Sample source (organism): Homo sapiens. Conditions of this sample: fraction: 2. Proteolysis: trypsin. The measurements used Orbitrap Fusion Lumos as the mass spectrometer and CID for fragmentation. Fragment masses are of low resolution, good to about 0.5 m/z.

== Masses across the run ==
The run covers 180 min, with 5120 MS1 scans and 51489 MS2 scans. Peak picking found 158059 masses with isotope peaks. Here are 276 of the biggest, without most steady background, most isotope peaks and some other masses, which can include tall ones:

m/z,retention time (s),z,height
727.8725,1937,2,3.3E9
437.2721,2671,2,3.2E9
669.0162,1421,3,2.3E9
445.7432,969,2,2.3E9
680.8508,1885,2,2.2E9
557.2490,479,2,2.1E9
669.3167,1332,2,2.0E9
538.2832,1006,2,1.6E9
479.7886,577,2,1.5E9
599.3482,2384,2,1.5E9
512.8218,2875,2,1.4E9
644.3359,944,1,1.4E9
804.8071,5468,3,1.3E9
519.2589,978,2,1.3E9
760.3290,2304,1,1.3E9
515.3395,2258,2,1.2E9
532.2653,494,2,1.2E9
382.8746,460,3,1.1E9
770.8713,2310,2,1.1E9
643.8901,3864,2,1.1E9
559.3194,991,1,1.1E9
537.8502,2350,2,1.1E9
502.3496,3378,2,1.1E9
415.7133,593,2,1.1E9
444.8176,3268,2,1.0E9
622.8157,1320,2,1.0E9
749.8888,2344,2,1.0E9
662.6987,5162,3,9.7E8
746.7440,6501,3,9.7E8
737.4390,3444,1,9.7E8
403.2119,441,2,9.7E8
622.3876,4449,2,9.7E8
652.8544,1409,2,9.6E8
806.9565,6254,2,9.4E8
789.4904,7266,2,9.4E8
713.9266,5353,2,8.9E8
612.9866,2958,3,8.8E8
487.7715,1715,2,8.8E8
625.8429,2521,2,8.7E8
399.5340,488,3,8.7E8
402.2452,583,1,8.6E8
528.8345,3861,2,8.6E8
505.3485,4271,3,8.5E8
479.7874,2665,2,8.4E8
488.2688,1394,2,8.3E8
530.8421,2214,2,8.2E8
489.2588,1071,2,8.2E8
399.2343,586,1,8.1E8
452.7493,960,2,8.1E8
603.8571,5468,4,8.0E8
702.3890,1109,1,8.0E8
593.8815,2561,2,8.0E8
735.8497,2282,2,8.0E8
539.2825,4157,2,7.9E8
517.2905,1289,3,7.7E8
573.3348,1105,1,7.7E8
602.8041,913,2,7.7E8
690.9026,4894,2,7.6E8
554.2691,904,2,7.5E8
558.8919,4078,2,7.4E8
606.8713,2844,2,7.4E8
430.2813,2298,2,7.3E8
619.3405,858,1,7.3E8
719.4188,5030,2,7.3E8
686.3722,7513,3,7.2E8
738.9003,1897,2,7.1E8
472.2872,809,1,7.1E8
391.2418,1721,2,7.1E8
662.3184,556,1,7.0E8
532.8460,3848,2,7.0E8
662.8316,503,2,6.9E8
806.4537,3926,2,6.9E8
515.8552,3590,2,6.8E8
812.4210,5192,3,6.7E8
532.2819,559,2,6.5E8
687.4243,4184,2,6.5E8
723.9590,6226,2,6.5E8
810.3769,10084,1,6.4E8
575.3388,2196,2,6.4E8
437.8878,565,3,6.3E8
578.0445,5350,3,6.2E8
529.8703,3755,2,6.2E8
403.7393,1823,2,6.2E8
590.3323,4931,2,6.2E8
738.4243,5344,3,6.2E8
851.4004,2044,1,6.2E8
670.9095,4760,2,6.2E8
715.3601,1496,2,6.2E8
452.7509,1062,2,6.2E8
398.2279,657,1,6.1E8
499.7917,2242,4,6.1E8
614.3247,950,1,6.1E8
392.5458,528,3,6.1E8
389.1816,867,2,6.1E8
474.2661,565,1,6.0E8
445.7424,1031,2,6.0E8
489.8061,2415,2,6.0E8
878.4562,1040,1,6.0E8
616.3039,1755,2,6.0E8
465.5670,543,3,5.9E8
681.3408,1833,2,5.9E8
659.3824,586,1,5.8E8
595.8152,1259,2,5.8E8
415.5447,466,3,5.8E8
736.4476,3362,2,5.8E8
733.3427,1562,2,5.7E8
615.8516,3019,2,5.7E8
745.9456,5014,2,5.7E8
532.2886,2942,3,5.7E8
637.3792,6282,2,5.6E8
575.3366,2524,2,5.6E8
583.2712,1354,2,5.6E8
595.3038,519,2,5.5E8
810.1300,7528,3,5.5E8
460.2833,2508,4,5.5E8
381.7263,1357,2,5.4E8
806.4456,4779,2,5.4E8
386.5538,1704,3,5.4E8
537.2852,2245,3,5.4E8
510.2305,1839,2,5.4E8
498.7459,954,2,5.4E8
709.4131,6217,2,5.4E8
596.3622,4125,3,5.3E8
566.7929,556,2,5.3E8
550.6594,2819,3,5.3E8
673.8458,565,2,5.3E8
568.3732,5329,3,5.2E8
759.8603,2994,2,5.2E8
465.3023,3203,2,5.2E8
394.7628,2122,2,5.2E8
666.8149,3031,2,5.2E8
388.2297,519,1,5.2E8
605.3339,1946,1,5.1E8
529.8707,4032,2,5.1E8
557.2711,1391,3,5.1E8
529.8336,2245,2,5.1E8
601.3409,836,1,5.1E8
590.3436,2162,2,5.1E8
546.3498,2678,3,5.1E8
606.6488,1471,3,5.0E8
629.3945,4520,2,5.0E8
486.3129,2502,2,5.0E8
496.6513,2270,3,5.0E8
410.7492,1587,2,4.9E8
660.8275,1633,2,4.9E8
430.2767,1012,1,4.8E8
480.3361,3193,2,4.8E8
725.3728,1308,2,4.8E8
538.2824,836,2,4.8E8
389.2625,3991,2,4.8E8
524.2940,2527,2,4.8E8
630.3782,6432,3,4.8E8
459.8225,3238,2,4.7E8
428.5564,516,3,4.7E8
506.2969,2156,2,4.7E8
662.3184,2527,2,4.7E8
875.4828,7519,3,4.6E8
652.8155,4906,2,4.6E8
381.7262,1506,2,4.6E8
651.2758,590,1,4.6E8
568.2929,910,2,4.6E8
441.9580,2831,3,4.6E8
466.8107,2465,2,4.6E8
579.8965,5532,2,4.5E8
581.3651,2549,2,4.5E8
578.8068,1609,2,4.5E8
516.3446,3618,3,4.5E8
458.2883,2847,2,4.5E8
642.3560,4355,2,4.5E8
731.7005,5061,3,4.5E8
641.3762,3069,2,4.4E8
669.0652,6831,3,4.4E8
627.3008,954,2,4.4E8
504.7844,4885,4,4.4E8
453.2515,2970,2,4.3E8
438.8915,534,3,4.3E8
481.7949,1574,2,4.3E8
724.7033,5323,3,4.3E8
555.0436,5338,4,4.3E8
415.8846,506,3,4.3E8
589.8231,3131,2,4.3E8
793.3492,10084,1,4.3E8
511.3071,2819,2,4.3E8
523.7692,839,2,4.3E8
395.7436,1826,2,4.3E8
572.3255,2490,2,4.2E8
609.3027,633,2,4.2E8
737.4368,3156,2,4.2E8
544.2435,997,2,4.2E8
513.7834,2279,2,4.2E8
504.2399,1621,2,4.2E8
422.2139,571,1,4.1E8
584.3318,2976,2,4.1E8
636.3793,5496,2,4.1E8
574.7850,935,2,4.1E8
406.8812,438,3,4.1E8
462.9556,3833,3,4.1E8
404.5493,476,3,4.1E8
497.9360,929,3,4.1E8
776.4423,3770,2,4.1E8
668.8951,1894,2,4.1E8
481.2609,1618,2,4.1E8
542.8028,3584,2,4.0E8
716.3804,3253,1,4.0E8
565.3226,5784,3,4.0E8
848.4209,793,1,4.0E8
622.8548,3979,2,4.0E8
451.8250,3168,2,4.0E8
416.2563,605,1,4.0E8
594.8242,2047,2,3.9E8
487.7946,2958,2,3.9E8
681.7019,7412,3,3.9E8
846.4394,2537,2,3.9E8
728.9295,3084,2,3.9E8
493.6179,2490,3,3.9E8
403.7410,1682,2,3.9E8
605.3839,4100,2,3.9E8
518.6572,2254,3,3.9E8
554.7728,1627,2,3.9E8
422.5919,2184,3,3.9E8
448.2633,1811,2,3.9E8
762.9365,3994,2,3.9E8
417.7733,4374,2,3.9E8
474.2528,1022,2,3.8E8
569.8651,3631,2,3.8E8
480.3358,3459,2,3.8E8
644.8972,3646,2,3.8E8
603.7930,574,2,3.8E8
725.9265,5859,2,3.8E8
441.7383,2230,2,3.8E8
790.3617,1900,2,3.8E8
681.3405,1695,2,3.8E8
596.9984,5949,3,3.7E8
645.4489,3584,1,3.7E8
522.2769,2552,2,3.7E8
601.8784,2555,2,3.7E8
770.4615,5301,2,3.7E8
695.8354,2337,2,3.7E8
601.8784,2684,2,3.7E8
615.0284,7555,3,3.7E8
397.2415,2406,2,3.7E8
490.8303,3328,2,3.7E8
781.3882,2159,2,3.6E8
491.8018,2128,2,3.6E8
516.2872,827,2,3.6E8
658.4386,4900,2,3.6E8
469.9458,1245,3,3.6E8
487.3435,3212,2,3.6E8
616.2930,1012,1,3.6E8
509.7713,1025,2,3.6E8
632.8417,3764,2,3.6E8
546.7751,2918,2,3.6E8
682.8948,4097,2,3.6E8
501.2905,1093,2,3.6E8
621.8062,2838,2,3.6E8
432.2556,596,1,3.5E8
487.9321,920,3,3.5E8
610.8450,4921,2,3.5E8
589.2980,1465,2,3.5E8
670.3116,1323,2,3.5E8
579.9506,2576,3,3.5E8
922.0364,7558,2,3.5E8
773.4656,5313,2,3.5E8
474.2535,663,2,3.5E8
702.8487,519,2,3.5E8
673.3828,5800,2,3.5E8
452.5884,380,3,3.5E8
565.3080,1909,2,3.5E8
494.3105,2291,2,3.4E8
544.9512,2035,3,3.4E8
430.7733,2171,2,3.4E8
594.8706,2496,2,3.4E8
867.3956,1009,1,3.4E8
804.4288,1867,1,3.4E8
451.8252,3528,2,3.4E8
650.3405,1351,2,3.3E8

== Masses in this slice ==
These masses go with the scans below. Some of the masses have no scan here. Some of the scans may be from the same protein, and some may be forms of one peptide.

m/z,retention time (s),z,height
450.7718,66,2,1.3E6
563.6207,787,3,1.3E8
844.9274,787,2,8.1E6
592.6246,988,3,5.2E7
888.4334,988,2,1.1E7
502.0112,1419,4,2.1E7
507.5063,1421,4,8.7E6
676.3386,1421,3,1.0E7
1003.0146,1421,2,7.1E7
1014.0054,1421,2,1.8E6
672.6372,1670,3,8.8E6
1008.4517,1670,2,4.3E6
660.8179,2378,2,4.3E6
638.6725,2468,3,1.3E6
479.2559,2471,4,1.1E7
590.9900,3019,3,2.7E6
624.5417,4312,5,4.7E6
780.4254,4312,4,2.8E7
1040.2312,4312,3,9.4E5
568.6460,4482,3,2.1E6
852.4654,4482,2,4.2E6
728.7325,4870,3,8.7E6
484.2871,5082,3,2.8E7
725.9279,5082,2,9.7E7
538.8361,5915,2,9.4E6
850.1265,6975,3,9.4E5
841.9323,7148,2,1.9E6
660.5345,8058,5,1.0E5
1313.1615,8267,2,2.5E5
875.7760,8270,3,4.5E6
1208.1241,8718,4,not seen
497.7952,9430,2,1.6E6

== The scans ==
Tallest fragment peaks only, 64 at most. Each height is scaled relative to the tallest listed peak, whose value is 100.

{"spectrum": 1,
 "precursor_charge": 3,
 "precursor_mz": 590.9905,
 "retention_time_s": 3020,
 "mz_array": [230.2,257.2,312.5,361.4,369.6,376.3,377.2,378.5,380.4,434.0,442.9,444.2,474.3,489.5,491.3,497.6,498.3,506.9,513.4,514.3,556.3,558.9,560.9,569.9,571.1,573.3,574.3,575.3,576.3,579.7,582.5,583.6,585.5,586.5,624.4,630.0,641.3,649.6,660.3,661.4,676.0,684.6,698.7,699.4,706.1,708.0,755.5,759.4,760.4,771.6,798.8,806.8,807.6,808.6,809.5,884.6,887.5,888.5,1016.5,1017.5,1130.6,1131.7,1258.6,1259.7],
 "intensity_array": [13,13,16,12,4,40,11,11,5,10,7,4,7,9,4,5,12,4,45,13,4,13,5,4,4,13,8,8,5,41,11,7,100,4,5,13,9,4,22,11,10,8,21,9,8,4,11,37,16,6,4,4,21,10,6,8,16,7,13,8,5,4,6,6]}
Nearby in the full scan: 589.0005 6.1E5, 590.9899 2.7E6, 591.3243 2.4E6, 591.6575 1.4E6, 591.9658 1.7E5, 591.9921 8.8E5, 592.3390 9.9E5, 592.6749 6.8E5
First choice: [TMT6plex]-MLDAVQENQHK[TMT6plex] 99%
From: Caveolae-associated protein 2 (CAVIN2, O95810)
What each peak is: 257.2 -> y2^2+, 361.4 -> b1, 376.3 -> y1, 377.2 -> y1 isotope, 378.5 -> y4^2+, 380.4 -> b5^2+, 442.9 -> y5^2+, 444.2 -> b6^2+, 474.3 -> b2, 506.9 -> y6^2+, 513.4 -> y2, 514.3 -> y2 isotope, 556.3 -> y7^2+, 624.4 -> y3-17, 630.0 -> b9^2+, 641.3 -> y3, 649.6 -> y9^2+, 660.3 -> b4, 661.4 -> b4 isotope, 698.7 -> b10^2+, 706.1 -> y10^2+, 755.5 -> y4, 759.4 -> b5, 760.4 -> b5 isotope, 884.6 -> y5, 887.5 -> b6, 888.5 -> b6 isotope, 1016.5 -> b7, 1017.5 -> b7 isotope, 1130.6 -> b8, 1131.7 -> b8 isotope, 1258.6 -> b9

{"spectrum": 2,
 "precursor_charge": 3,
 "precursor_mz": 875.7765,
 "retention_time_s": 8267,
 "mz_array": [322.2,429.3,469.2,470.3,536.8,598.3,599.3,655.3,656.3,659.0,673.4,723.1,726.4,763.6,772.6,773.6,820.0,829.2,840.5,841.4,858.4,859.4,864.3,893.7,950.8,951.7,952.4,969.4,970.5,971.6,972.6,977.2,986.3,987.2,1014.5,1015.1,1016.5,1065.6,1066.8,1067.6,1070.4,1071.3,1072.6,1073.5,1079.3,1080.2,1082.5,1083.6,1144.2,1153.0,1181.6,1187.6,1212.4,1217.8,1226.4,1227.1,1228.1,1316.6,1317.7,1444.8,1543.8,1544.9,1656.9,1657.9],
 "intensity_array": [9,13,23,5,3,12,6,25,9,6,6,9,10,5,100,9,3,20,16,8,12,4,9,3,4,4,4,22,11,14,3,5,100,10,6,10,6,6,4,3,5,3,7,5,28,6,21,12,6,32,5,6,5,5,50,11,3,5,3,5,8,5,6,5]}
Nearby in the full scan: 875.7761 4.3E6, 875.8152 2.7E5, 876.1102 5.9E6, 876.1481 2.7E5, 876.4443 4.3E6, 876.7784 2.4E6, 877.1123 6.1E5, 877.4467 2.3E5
First choice: [TMT6plex]-AQPFGQLTDEQVIENAGEFFR 99%
From: Epithelial discoidin domain-containing receptor 1 (DDR1, Q08345)
What each peak is: 322.2 -> y2, 429.3 -> b2, 469.2 -> y3, 470.3 -> y3 isotope, 598.3 -> y4, 599.3 -> y4 isotope, 655.3 -> y5, 656.3 -> y5 isotope, 659.0 -> b10^2+, 673.4 -> b4, 723.1 -> b11^2+, 726.4 -> y6, 763.6 -> b12-18^2+, 772.6 -> b12^2+, 829.2 -> b13^2+, 840.5 -> y7, 858.4 -> b6, 859.4 -> b6 isotope, 893.7 -> b14^2+, 969.4 -> y8, 970.5 -> y8 isotope, 971.6 -> b7, 972.6 -> b7 isotope, 986.3 -> b16^2+, 1014.5 -> b17^2+, 1065.6 -> y9-17, 1072.6 -> b8, 1073.5 -> b8 isotope, 1079.3 -> b18^2+, 1082.5 -> y9, 1083.6 -> y9 isotope, 1153.0 -> b19^2+, 1181.6 -> y10, 1187.6 -> b9, 1226.4 -> b20^2+, 1316.6 -> b10, 1317.7 -> b10 isotope, 1444.8 -> b11, 1543.8 -> b12, 1544.9 -> b12 isotope, 1656.9 -> b13, 1657.9 -> b13 isotope

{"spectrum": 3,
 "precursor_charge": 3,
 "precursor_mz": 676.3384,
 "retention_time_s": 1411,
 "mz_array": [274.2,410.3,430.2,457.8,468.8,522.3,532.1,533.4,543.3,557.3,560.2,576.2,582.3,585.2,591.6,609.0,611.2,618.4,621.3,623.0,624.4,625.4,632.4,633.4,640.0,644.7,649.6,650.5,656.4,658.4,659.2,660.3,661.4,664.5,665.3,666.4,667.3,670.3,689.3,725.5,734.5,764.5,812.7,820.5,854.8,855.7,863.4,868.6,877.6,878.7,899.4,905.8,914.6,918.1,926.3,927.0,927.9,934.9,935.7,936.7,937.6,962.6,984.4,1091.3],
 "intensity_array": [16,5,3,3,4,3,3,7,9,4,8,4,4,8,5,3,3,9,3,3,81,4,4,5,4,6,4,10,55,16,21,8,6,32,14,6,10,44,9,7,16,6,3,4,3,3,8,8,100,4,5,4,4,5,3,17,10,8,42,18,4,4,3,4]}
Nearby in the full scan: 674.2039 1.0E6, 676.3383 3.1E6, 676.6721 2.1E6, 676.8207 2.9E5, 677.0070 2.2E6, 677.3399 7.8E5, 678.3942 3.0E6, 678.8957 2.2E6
First choice: [TMT6plex]-SNEEGSEEK[TMT6plex]GPEVR, carrying a sodium ion in place of a proton (+21.982 Da) at an undetermined site 90%
From: 14-3-3 protein sigma (SFN, P31947)
What each peak is: 274.2 -> y2, 522.3 -> y7^2+, 543.3 -> b3-17, 560.2 -> b3, 659.2 -> y10^2+, 670.3 -> p-18^3+, 734.5 -> y11^2+, 764.5 -> b10^2+, 877.6 -> b12^2+, 914.6 -> y6, 927.0 -> b13^2+, 984.4 -> b7

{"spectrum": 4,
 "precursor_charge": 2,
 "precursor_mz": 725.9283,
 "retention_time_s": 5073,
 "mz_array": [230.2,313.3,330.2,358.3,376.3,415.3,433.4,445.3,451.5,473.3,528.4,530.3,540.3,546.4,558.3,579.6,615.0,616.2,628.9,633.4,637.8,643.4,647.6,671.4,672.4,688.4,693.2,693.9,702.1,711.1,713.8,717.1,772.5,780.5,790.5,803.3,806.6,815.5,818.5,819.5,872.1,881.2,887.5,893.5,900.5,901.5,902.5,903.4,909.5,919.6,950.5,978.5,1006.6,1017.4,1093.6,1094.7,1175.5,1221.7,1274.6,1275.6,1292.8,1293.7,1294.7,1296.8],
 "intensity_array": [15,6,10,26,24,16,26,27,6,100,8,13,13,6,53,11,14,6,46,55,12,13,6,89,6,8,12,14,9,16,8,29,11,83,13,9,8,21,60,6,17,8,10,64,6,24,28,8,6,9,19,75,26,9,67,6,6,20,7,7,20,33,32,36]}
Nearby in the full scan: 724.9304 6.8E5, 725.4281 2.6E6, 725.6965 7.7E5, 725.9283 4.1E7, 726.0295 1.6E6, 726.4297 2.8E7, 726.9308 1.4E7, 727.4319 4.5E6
First choice: [TMT6plex]-QSLLFC[Carbamidomethyl]PK[TMT6plex] 99%
From: OCIA domain-containing protein 2 (OCIAD2, Q56VL3)
What each peak is: 330.2 -> a1, 358.3 -> b1, 376.3 -> y1, 445.3 -> b2, 473.3 -> y2, 530.3 -> a3, 540.3 -> b3-18, 558.3 -> b3, 633.4 -> y3, 643.4 -> a4, 671.4 -> b4, 672.4 -> b4 isotope, 717.1 -> p-18^2+, 780.5 -> y4, 790.5 -> a5, 818.5 -> b5, 819.5 -> b5 isotope, 893.5 -> y5, 950.5 -> a6, 978.5 -> b6, 1006.6 -> y6, 1093.6 -> y7, 1094.7 -> y7 isotope

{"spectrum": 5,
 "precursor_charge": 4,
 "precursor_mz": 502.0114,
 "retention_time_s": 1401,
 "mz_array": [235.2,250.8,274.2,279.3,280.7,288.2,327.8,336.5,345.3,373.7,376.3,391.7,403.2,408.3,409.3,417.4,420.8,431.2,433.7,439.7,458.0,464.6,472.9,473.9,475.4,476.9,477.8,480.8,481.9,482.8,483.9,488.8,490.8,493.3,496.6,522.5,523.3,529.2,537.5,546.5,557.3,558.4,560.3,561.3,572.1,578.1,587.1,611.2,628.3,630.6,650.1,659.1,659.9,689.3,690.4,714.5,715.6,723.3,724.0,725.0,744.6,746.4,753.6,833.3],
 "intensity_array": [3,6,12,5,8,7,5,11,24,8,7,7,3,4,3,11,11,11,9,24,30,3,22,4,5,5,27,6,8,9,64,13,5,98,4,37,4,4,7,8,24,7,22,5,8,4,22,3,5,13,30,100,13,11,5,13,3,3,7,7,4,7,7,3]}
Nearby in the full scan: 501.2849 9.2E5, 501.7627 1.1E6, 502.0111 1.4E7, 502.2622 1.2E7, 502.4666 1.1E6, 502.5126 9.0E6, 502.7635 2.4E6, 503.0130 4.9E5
Compared with scan 3, the neutral mass is about 21.98 Da lighter. The peaks in common include scan 3's b3, y2, y7^2+ and y10^2+.
First choice: [TMT6plex]-SNEEGSEEK[TMT6plex]GPEVR 99%
From: 14-3-3 protein sigma (SFN, P31947)
What each peak is: 274.2 -> y2, 345.3 -> b4^2+, 417.4 -> b6^2+, 420.8 -> y9^3+, 431.2 -> b2, 439.7 -> y10^3+, 458.0 -> y6^2+, 472.9 -> b7-18^2+, 481.9 -> b7^2+, 482.8 -> y11^3+, 522.5 -> y7^2+, 557.3 -> y5, 558.4 -> y5 isotope, 560.3 -> b3, 561.3 -> b3 isotope, 587.1 -> y8^2+, 630.6 -> y9^2+, 650.1 -> y10-18^2+, 659.1 -> y10^2+, 689.3 -> b4, 690.4 -> b4 isotope, 714.5 -> y11-18^2+, 746.4 -> b5, 833.3 -> b6

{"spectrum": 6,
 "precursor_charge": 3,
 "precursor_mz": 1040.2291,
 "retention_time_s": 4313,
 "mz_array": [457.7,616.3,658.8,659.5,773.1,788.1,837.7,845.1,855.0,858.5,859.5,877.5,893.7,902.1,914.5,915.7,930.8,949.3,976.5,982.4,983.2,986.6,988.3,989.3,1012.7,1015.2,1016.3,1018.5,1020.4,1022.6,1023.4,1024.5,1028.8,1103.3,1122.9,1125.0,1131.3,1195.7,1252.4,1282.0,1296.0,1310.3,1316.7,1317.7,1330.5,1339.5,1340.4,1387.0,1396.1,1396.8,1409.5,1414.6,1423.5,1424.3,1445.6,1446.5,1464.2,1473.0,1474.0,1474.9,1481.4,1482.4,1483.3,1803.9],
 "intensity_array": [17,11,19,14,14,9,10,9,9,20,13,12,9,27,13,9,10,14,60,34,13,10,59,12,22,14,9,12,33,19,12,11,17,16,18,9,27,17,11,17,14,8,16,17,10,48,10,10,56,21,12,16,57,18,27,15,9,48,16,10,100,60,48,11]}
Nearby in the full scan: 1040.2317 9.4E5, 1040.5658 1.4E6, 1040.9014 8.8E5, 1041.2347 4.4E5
Relative to scan 3, this peptide measures about 1091.67 Da heavier. Shared peaks include that scan's y6 and y10^2+. Moved by the same mass, divided by the ion's charge: that scan's b10^2+ to 1310.3 (b18^2+ here), b12^2+ to 1423.5 (b20^2+ here), b13^2+ to 1473.0 (b21^2+ here).
First choice: [TMT6plex]-VLSSIEQK[TMT6plex]SNEEGSEEK[TMT6plex]GPEVR 99%
From: 14-3-3 protein sigma (SFN, P31947)
What each peak is: 616.3 -> b4, 658.8 -> y10^2+, 773.1 -> b10^2+, 788.1 -> y12^2+, 837.7 -> b11^2+, 845.1 -> y13^2+, 855.0 -> b17^3+, 858.5 -> b6, 859.5 -> b6 isotope, 902.1 -> b12^2+, 914.5 -> y6, 915.7 -> y6 isotope, 930.8 -> b13^2+, 949.3 -> b20^3+, 982.4 -> b21^3+, 986.6 -> b7, 1103.3 -> b16^2+, 1131.3 -> y16^2+, 1195.7 -> y17^2+, 1252.4 -> y18^2+, 1282.0 -> b17^2+, 1296.0 -> y19^2+, 1310.3 -> b18^2+, 1316.7 -> y10, 1339.5 -> y20^2+, 1396.1 -> y21^2+, 1423.5 -> b20^2+, 1445.6 -> y11, 1446.5 -> y11 isotope, 1473.0 -> b21^2+

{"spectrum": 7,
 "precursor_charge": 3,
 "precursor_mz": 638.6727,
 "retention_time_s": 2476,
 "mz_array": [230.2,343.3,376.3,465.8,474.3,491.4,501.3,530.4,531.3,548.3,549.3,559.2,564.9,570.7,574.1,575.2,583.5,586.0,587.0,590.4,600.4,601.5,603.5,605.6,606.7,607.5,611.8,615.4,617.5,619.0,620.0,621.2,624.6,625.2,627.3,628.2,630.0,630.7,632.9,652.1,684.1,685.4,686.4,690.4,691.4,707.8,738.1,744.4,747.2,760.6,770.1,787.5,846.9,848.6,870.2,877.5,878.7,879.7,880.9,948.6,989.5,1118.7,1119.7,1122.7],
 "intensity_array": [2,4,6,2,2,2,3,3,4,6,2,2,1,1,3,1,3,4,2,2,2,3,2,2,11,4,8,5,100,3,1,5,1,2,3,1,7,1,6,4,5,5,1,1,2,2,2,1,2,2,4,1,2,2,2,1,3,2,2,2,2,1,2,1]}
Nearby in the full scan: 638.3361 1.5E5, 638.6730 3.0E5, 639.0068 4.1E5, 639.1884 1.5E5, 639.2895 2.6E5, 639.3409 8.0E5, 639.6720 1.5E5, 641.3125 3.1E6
First choice: [TMT6plex]-RDGWPAM[Oxidation]GIHGDK[TMT6plex] 99%
From: Probable ATP-dependent RNA helicase DDX5 (DDX5, P17844)
What each peak is: 343.3 -> y4^2+, 376.3 -> y1, 491.4 -> y2, 501.3 -> b2, 531.3 -> y3-17, 548.3 -> y3, 549.3 -> y3 isotope, 586.0 -> y9^2+, 606.7 -> b9-18^2+ or b9-17^2+, 615.4 -> b9^2+, 684.1 -> b10^2+, 685.4 -> y4, 686.4 -> y4 isotope, 770.1 -> b12^2+

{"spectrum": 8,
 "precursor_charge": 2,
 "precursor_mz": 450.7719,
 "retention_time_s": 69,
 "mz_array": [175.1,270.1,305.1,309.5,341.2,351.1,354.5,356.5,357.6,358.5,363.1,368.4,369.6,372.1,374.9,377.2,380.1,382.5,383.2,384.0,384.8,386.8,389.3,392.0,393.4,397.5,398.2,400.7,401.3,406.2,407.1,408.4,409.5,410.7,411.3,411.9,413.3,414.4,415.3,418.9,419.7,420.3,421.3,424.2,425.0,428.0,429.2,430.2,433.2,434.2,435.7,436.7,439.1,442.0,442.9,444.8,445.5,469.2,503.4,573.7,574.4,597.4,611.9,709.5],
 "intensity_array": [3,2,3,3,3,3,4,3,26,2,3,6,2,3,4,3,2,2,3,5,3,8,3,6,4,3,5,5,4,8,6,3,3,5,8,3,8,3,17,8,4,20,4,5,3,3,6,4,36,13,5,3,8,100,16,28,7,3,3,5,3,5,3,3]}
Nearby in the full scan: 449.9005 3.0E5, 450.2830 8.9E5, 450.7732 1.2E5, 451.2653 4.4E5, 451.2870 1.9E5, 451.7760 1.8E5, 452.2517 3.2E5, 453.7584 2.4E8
First choice: no peptide assigned

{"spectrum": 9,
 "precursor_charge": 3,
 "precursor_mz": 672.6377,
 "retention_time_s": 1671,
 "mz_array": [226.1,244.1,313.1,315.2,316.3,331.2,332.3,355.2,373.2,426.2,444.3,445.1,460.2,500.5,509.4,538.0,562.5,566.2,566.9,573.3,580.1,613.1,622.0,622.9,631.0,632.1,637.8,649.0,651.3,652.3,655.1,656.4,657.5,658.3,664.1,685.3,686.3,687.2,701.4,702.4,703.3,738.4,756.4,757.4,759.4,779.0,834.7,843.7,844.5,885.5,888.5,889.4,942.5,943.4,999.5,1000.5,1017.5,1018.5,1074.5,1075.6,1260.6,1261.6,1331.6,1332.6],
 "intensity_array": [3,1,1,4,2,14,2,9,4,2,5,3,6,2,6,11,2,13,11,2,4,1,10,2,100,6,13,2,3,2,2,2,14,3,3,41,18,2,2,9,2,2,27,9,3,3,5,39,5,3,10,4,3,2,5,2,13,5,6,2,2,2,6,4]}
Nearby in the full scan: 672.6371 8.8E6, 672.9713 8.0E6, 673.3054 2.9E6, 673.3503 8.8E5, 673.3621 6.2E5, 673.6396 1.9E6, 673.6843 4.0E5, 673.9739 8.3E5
First choice: [TMT6plex]-TADNAGEEGGEAPQEPQS 99%
From: 14-3-3 protein sigma (SFN, P31947)
What each peak is: 331.2 -> y3, 460.2 -> y4, 538.0 -> b9^2+, 566.2 -> b10^2+, 622.0 -> b11-18^2+, 631.0 -> b11^2+, 657.5 -> b12-18^2+, 685.3 -> y6, 686.3 -> y6 isotope, 702.4 -> b5, 703.3 -> b5 isotope, 738.4 -> y7-18, 756.4 -> y7, 757.4 -> y7 isotope, 759.4 -> b6, 779.0 -> b14^2+, 843.7 -> b15^2+, 885.5 -> y8, 888.5 -> b7, 889.4 -> b7 isotope, 942.5 -> y9, 943.4 -> y9 isotope, 1017.5 -> b8, 1018.5 -> b8 isotope, 1074.5 -> b9, 1075.6 -> b9 isotope, 1260.6 -> b11, 1261.6 -> b11 isotope, 1331.6 -> b12, 1332.6 -> b12 isotope

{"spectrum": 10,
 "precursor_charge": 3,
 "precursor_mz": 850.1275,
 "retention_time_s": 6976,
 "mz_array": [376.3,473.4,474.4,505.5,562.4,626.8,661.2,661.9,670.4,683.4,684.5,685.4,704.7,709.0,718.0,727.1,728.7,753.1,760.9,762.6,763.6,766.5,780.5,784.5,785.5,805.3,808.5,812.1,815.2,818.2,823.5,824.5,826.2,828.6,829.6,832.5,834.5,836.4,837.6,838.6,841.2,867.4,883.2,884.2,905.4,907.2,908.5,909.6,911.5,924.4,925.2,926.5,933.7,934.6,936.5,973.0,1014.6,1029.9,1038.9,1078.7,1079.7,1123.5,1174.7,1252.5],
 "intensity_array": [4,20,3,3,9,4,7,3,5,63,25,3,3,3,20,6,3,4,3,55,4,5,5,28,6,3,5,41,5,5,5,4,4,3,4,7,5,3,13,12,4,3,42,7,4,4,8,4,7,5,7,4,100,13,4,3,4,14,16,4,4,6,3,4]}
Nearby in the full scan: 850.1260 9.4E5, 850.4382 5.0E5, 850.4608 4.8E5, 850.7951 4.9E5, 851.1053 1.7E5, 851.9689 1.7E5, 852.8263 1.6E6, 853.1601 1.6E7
First choice: [TMT6plex]-RGTDEC[Trioxidation]AIESIAVAATPIPK[TMT6plex] 55%
From: Dipeptidyl peptidase 1 (CTSC, P53634), if the peptide is right
What each peak is: 376.3 -> y1, 473.4 -> y2, 474.4 -> y2 isotope, 562.4 -> b8^2+, 670.4 -> b10^2+, 683.4 -> y4, 684.5 -> y4 isotope, 718.0 -> b11-18^2+, 762.6 -> b12^2+, 766.5 -> y5-18, 784.5 -> y5, 785.5 -> y5 isotope, 812.1 -> b13^2+, 837.6 -> y6-18, 883.2 -> b15^2+, 908.5 -> y7-18, 926.5 -> y7, 933.7 -> b16^2+, 1029.9 -> b18-18^2+ or b18-17^2+, 1038.9 -> b18^2+, 1123.5 -> b8, 1252.5 -> b9

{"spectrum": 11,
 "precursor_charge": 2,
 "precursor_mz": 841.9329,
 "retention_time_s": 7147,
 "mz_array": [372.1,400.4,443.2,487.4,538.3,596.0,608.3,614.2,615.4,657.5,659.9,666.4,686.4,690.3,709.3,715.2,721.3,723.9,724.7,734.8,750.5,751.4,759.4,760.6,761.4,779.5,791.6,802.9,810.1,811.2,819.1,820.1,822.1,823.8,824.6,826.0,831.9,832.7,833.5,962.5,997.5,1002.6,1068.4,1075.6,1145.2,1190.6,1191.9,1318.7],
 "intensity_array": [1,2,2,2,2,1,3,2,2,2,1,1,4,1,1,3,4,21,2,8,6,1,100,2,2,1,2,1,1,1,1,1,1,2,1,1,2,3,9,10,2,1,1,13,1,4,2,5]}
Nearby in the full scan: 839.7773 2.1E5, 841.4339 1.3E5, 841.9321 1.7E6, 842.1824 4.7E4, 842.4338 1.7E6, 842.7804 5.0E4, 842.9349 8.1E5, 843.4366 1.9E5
First choice: [TMT6plex]-GLSQAFELDQQAF 99%
From: Sorting nexin-18 (SNX18, Q96RF0)
What each peak is: 608.3 -> y5, 615.4 -> b4, 686.4 -> b5, 721.3 -> y6, 833.5 -> b6, 962.5 -> b7, 1075.6 -> b8, 1190.6 -> b9, 1318.7 -> b10

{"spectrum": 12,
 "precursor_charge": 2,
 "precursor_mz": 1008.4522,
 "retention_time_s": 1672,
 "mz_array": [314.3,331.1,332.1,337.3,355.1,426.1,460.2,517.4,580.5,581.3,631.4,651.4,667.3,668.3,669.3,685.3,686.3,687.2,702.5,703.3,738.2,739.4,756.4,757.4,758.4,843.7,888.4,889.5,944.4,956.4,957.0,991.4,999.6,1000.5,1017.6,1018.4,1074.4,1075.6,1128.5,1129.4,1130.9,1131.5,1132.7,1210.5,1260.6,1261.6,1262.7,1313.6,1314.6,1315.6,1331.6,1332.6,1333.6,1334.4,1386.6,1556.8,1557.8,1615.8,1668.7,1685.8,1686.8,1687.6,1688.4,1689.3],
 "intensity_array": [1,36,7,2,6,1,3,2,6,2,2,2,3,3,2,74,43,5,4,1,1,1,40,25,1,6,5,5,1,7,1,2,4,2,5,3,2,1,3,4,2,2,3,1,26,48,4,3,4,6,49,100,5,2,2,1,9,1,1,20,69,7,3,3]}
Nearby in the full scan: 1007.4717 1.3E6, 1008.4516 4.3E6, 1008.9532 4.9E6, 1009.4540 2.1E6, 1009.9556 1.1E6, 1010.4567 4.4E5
Same neutral mass as scan 9, at another charge and at about the same time. The peaks in common include that scan's b7, b8, b11, b12, y3, y4, y6 and y7.
First choice: [TMT6plex]-TADNAGEEGGEAPQEPQS 99%
From: 14-3-3 protein sigma (SFN, P31947)
What each peak is: 331.1 -> y3, 460.2 -> y4, 631.4 -> b4, 667.3 -> y6-18, 668.3 -> y6-17, 669.3 -> y6-17 isotope, 685.3 -> y6, 686.3 -> y6 isotope, 702.5 -> b5, 703.3 -> b5 isotope, 756.4 -> y7, 757.4 -> y7 isotope, 888.4 -> b7, 1017.6 -> b8, 1018.4 -> b8 isotope, 1128.5 -> y11, 1131.5 -> b10, 1260.6 -> b11, 1313.6 -> b12-18, 1331.6 -> b12, 1685.8 -> b15 or y17

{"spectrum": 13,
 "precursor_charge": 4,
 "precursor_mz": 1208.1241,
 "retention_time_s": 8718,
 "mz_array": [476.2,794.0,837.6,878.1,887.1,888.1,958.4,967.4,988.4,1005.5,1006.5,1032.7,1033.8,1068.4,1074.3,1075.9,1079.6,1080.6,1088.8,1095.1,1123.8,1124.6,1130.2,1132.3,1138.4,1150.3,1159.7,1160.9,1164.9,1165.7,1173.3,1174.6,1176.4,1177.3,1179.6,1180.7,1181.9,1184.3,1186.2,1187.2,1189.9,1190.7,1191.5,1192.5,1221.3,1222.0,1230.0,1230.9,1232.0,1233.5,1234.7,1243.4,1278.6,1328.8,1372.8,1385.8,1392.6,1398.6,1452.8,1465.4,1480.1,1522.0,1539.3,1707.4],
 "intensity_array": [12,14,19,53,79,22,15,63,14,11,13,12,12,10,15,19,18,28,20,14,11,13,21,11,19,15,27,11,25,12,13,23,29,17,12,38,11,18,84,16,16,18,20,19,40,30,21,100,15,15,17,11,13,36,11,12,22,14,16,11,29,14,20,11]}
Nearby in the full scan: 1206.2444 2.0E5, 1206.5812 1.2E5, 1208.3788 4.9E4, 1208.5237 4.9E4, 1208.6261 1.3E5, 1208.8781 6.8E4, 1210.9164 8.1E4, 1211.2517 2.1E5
First choice: [TMT6plex]-DLDQDGDK[TMT6plex]QLSVPEFISLPVGTVENQQGQDIDDNWVK[TMT6plex] 80%
From: 45 kDa calcium-binding protein (SDF4, Q9BRK5), if the peptide is right
What each peak is: 794.0 -> b10^2+, 837.6 -> b11^2+, 887.1 -> b12^2+, 988.4 -> b7, 1005.5 -> y6, 1130.2 -> b16^2+, 1186.2 -> y19^2+, 1221.3 -> b18-18^2+, 1233.5 -> y8, 1278.6 -> b19^2+

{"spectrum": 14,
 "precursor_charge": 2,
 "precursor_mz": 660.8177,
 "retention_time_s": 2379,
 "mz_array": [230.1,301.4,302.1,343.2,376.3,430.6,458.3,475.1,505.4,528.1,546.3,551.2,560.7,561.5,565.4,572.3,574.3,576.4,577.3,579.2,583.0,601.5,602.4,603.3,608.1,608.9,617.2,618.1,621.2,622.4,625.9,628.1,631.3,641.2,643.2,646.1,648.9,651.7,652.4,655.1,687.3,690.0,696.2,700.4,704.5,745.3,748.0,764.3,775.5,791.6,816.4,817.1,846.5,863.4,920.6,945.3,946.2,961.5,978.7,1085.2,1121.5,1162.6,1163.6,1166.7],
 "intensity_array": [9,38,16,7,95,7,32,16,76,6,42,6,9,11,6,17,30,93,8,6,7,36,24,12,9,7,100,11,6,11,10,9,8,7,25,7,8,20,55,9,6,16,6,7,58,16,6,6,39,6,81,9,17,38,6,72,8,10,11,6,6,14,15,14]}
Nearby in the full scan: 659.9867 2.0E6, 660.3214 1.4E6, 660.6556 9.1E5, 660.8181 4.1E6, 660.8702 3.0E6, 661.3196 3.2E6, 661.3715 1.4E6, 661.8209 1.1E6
First choice: [Acetyl]-MGEDAAQAEK[TMT6plex] 99%
From: Caveolae-associated protein 2 (CAVIN2, O95810)
What each peak is: 376.3 -> y1, 475.1 -> b4, 505.4 -> y2, 528.1 -> b5-18, 565.4 -> y9-18^2+, 574.3 -> y9^2+, 576.4 -> y3, 577.3 -> y3 isotope, 617.2 -> b6, 618.1 -> b6 isotope, 651.7 -> p-18^2+, 704.5 -> y4, 745.3 -> b7, 775.5 -> y5, 816.4 -> b8, 846.5 -> y6, 945.3 -> b9, 946.2 -> b9 isotope, 961.5 -> y7

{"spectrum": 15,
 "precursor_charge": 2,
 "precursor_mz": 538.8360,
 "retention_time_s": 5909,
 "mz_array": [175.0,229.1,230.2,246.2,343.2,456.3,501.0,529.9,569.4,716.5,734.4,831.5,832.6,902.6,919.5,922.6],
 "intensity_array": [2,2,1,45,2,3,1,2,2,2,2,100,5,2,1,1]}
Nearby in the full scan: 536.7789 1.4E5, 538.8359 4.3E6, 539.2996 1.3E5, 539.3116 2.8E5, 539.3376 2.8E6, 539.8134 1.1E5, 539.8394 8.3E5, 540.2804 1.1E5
First choice: [TMT6plex]-LIIFDAR 99%
From: Phosphatidylinositol-3-phosphate phosphatase MTMR1 (MTMR1, Q13613)
What each peak is: 229.1 -> y2-17, 246.2 -> y2, 456.3 -> b2, 529.9 -> p-18^2+, 569.4 -> b3, 716.5 -> b4, 734.4 -> y6, 831.5 -> b5, 832.6 -> b5 isotope, 902.6 -> b6

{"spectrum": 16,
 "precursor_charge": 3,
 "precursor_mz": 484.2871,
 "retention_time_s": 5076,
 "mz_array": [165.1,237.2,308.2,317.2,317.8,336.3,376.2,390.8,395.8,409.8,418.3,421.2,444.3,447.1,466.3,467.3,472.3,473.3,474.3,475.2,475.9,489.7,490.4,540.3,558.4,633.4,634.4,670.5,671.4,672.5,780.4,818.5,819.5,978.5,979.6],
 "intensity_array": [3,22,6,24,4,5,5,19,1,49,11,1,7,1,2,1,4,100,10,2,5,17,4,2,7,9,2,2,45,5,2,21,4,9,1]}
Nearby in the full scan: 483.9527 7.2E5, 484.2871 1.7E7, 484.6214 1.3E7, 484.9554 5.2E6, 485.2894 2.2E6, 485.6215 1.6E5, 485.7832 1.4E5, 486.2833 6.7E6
The same neutral mass as scan 4, in a different charge state and at about the same time. Shared peaks include that scan's b3, b4, b5, b6, y1, y2, y3 and y4.
First choice: [TMT6plex]-QSLLFC[Carbamidomethyl]PK[TMT6plex] 99%
From: OCIA domain-containing protein 2 (OCIAD2, Q56VL3)
What each peak is: 237.2 -> y2^2+, 317.2 -> y3^2+, 336.3 -> b4^2+, 376.2 -> y1, 390.8 -> y4^2+, 409.8 -> b5^2+, 473.3 -> y2, 474.3 -> y2 isotope, 489.7 -> b6^2+, 540.3 -> b3-18, 558.4 -> b3, 633.4 -> y3, 634.4 -> y3 isotope, 671.4 -> b4, 672.5 -> b4 isotope, 780.4 -> y4, 818.5 -> b5, 819.5 -> b5 isotope, 978.5 -> b6, 979.6 -> b6 isotope

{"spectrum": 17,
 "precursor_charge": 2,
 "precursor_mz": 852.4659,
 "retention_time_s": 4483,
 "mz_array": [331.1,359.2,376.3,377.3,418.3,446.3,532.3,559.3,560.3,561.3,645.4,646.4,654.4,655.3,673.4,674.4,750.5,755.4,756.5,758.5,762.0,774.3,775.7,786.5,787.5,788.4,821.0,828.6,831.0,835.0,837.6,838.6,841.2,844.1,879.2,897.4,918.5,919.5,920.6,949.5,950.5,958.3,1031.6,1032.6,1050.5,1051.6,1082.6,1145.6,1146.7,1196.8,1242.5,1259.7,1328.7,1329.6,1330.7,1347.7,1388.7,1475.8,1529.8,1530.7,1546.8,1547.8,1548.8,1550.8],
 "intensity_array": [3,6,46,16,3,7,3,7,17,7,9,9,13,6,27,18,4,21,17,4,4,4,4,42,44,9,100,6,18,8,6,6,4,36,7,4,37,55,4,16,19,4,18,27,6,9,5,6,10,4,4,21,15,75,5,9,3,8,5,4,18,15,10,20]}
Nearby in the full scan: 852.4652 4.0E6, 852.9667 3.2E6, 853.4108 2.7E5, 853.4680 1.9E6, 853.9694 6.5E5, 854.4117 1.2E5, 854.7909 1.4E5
First choice: [TMT6plex]-SENLIYTYDK[TMT6plex] 99%
From: Transforming growth factor-beta receptor-associated protein 1 (TGFBRAP1, Q8WUH2)
What each peak is: 359.2 -> y1-17, 376.3 -> y1, 377.3 -> y1 isotope, 418.3 -> a2, 446.3 -> b2, 532.3 -> a3, 560.3 -> b3, 561.3 -> b3 isotope, 645.4 -> a4, 654.4 -> y3, 673.4 -> b4, 755.4 -> y4, 758.5 -> a5, 786.5 -> b5, 918.5 -> y5, 949.5 -> b6, 1031.6 -> y6, 1032.6 -> b7-18, 1050.5 -> b7, 1328.7 -> b9

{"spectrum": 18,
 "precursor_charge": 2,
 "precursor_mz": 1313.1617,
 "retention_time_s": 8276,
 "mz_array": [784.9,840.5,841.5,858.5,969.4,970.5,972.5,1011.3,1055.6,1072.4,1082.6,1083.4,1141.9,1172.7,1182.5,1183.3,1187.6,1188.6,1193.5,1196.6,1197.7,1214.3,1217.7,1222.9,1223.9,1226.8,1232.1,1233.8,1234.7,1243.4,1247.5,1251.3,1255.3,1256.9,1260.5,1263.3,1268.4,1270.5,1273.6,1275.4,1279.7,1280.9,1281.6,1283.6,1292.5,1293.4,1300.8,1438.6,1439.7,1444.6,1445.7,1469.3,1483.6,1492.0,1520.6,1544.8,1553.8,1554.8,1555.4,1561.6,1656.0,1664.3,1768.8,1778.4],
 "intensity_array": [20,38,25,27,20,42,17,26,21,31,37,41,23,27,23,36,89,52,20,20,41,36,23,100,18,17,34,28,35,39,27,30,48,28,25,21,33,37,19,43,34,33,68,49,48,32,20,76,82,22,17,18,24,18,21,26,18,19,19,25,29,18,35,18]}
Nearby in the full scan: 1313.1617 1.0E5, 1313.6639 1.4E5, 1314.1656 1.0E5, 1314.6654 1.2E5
The same neutral mass as scan 2, at another charge and at about the same time. Recurring here: scan 2's b6, b8, b9, b11, y8 and y9.
First choice: [TMT6plex]-AQPFGQLTDEQVIENAGEFFR 90%
From: Epithelial discoidin domain-containing receptor 1 (DDR1, Q08345)
What each peak is: 840.5 -> y7 or b6-18, 858.5 -> b6, 969.4 -> y8, 1055.6 -> b8-17, 1072.4 -> b8, 1082.6 -> y9, 1187.6 -> b9, 1188.6 -> b9 isotope, 1438.6 -> y12, 1439.7 -> y12 isotope, 1444.6 -> b11, 1445.7 -> b11 isotope, 1553.8 -> y13, 1554.8 -> y13 isotope

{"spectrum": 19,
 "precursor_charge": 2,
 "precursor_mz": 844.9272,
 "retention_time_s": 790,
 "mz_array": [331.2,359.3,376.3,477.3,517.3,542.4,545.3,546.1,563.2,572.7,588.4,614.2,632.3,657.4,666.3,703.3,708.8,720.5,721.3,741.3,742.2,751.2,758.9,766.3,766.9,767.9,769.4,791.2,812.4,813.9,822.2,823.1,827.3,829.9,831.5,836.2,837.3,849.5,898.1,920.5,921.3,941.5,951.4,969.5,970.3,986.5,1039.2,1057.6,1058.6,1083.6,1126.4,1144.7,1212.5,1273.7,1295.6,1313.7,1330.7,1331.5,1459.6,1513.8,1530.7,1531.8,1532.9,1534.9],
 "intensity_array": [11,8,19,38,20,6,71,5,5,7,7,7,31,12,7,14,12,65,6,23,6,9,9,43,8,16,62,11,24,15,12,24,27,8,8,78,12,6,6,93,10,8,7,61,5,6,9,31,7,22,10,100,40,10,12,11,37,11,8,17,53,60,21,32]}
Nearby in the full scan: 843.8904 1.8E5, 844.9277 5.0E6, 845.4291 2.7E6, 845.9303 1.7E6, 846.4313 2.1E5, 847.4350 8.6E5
First choice: [TMT6plex]-EGESHAENETK[TMT6plex] 99%
From: Caveolae-associated protein 2 (CAVIN2, O95810)
What each peak is: 331.2 -> a1, 376.3 -> y1, 477.3 -> y2, 517.3 -> a3, 542.4 -> b8^2+, 545.3 -> b3, 546.1 -> b3 isotope, 572.7 -> y8^2+, 588.4 -> y3-18, 632.3 -> b4, 703.3 -> y4-17, 720.5 -> y4, 721.3 -> y4 isotope, 769.4 -> b5, 812.4 -> a6, 831.5 -> y5-18, 836.2 -> p-18^2+, 849.5 -> y5, 920.5 -> y6, 921.3 -> y6 isotope, 941.5 -> a7, 951.4 -> b7-18, 969.5 -> b7, 970.3 -> b7 isotope, 1057.6 -> y7, 1058.6 -> y7 isotope, 1083.6 -> b8, 1144.7 -> y8, 1212.5 -> b9, 1273.7 -> y9, 1295.6 -> b10-18, 1313.7 -> b10, 1330.7 -> y10, 1331.5 -> y10 isotope

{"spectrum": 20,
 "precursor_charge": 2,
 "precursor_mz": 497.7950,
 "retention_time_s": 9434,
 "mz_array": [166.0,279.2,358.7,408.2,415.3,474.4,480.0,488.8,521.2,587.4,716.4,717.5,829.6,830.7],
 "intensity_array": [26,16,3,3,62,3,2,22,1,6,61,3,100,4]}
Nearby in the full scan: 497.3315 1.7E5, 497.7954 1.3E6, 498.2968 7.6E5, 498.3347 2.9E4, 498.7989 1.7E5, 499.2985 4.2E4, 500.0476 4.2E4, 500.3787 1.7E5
First choice: unassigned

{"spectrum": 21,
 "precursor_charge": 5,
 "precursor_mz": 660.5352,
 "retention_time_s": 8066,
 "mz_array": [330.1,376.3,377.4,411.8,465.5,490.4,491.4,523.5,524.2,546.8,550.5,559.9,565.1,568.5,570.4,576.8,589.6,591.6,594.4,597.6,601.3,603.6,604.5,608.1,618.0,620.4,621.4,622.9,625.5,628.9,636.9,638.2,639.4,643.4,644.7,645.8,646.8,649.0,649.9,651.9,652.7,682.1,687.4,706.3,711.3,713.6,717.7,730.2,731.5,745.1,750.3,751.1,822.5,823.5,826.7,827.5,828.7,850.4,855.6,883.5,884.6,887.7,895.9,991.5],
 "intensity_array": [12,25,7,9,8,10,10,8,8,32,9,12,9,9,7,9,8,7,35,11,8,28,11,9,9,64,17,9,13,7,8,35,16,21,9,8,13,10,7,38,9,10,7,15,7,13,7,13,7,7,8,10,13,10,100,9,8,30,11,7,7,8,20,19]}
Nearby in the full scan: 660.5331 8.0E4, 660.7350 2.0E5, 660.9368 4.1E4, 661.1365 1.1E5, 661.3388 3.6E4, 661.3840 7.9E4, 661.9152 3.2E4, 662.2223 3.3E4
First choice: none found

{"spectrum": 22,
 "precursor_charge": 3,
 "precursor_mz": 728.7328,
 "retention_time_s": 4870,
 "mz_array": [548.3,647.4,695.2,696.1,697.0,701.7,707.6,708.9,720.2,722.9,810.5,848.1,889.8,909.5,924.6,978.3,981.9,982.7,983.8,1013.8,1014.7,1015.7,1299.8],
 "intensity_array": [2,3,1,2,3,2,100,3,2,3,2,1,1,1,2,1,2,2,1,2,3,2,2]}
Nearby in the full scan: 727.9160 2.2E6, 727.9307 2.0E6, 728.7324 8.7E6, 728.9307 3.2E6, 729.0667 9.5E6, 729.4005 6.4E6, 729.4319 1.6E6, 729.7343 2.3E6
First choice: [TMT6plex]-LMEEIM[Oxidation]SEK[TMT6plex]ENK[TMT6plex] 30%; or [TMT6plex]-LM[Oxidation]EEIMSEK[TMT6plex]ENK[TMT6plex] 30%
Too few site-determining ions to place the modification firmly.
From: Probable ATP-dependent RNA helicase DDX5 (DDX5, P17844), if the peptide is right
What each peak is (top candidate): 722.9 -> p-18^3+

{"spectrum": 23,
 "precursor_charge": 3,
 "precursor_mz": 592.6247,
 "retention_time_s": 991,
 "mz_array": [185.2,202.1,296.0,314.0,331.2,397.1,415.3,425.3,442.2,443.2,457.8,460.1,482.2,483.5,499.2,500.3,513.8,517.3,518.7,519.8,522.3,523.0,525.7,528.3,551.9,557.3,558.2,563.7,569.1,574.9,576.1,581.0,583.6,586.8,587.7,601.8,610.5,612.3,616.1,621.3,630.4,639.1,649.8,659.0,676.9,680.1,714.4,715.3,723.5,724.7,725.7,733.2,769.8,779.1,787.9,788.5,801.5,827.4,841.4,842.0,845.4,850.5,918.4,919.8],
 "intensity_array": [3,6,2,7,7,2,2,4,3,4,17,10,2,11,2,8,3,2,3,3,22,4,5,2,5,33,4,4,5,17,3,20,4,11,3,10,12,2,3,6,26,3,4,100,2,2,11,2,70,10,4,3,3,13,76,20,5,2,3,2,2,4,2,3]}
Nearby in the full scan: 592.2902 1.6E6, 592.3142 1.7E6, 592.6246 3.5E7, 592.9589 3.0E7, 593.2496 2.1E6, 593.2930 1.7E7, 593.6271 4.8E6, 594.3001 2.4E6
Relative to scan 5, this peptide measures about 229.16 Da lighter. Recurring here: that scan's y5, y6^2+, y7^2+ and y10^2+. Shifted by that mass: scan 5's b2 to 202.1, b3 to 331.2, b4 to 460.1, b5 to 517.3.
First choice: SNEEGSEEK[TMT6plex]GPEVR 99%
From: 14-3-3 protein sigma (SFN, P31947)
What each peak is: 202.1 -> b2, 331.2 -> b3, 443.2 -> b4-17, 457.8 -> y6^2+, 460.1 -> b4, 499.2 -> b5-18, 500.3 -> y4, 517.3 -> b5, 522.3 -> y7^2+, 557.3 -> y5, 558.2 -> y5 isotope, 601.8 -> b9-17^2+ or b9-18^2+, 610.5 -> b9^2+, 659.0 -> y10^2+, 714.4 -> y11-18^2+, 723.5 -> y11^2+, 733.2 -> b7, 779.1 -> y12-18^2+, 787.9 -> y12^2+, 801.5 -> b13^2+

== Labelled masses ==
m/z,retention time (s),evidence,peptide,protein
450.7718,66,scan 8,not assigned,-
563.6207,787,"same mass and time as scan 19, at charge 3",[TMT6plex]-EGESHAENETK[TMT6plex],CAVIN2
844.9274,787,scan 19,[TMT6plex]-EGESHAENETK[TMT6plex],CAVIN2
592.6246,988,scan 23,SNEEGSEEK[TMT6plex]GPEVR,SFN
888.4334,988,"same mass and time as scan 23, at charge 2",SNEEGSEEK[TMT6plex]GPEVR,SFN
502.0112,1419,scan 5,[TMT6plex]-SNEEGSEEK[TMT6plex]GPEVR,SFN
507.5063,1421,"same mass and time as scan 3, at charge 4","[TMT6plex]-SNEEGSEEK[TMT6plex]GPEVR, carrying a sodium ion in place of a proton (+21.982 Da) at an undetermined site",SFN
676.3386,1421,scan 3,"[TMT6plex]-SNEEGSEEK[TMT6plex]GPEVR plus a sodium ion in place of a proton (+21.982 Da), site not determined",SFN
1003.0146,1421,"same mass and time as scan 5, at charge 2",[TMT6plex]-SNEEGSEEK[TMT6plex]GPEVR,SFN
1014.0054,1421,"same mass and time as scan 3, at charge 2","[TMT6plex]-SNEEGSEEK[TMT6plex]GPEVR plus a sodium ion in place of a proton (+21.982 Da), site not determined",SFN
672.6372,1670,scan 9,[TMT6plex]-TADNAGEEGGEAPQEPQS,SFN
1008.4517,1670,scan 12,[TMT6plex]-TADNAGEEGGEAPQEPQS,SFN
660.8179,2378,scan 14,[Acetyl]-MGEDAAQAEK[TMT6plex],CAVIN2
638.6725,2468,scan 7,[TMT6plex]-RDGWPAM[Oxidation]GIHGDK[TMT6plex],DDX5
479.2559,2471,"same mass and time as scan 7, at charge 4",[TMT6plex]-RDGWPAM[Oxidation]GIHGDK[TMT6plex],DDX5
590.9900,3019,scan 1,[TMT6plex]-MLDAVQENQHK[TMT6plex],CAVIN2
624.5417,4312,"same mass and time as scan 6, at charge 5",[TMT6plex]-VLSSIEQK[TMT6plex]SNEEGSEEK[TMT6plex]GPEVR,SFN
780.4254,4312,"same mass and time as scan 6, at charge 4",[TMT6plex]-VLSSIEQK[TMT6plex]SNEEGSEEK[TMT6plex]GPEVR,SFN
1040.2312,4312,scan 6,[TMT6plex]-VLSSIEQK[TMT6plex]SNEEGSEEK[TMT6plex]GPEVR,SFN
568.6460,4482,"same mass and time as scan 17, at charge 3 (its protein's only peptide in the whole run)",[TMT6plex]-SENLIYTYDK[TMT6plex],TGFBRAP1 (rests on one peptide)
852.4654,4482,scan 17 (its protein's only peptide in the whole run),[TMT6plex]-SENLIYTYDK[TMT6plex],TGFBRAP1 (rests on one peptide)
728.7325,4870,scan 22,[TMT6plex]-LMEEIM[Oxidation]SEK[TMT6plex]ENK[TMT6plex] (only a guess),"DDX5, if the peptide is right"
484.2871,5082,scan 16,[TMT6plex]-QSLLFC[Carbamidomethyl]PK[TMT6plex],OCIAD2
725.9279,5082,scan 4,[TMT6plex]-QSLLFC[Carbamidomethyl]PK[TMT6plex],OCIAD2
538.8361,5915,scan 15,[TMT6plex]-LIIFDAR,MTMR1
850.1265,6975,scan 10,[TMT6plex]-RGTDEC[Trioxidation]AIESIAVAATPIPK[TMT6plex] (uncertain),"CTSC, if the peptide is right"
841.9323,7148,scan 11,[TMT6plex]-GLSQAFELDQQAF,SNX18
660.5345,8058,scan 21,not assigned,-
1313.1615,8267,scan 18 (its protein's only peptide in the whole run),[TMT6plex]-AQPFGQLTDEQVIENAGEFFR,DDR1 (rests on one peptide)
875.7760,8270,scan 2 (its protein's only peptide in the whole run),[TMT6plex]-AQPFGQLTDEQVIENAGEFFR,DDR1 (rests on one peptide)
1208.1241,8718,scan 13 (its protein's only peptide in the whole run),[TMT6plex]-DLDQDGDK[TMT6plex]QLSVPEFISLPVGTVENQQGQDIDDNWVK[TMT6plex] (uncertain),"SDF4, if the peptide is right (rests on one peptide)"
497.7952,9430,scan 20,not assigned,-

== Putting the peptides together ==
- Scans 1, 14 and 19: 3 peptides of Caveolae-associated protein 2 (CAVIN2, O95810). These scans cover residues 1-10, 68-78 and 304-314 of its 425 residues.
- Scans 3, 5, 6, 9, 12 and 23: 3 peptides of 14-3-3 protein sigma (SFN, P31947). These scans cover residues 61-82 and 231-248 of its 248 residues.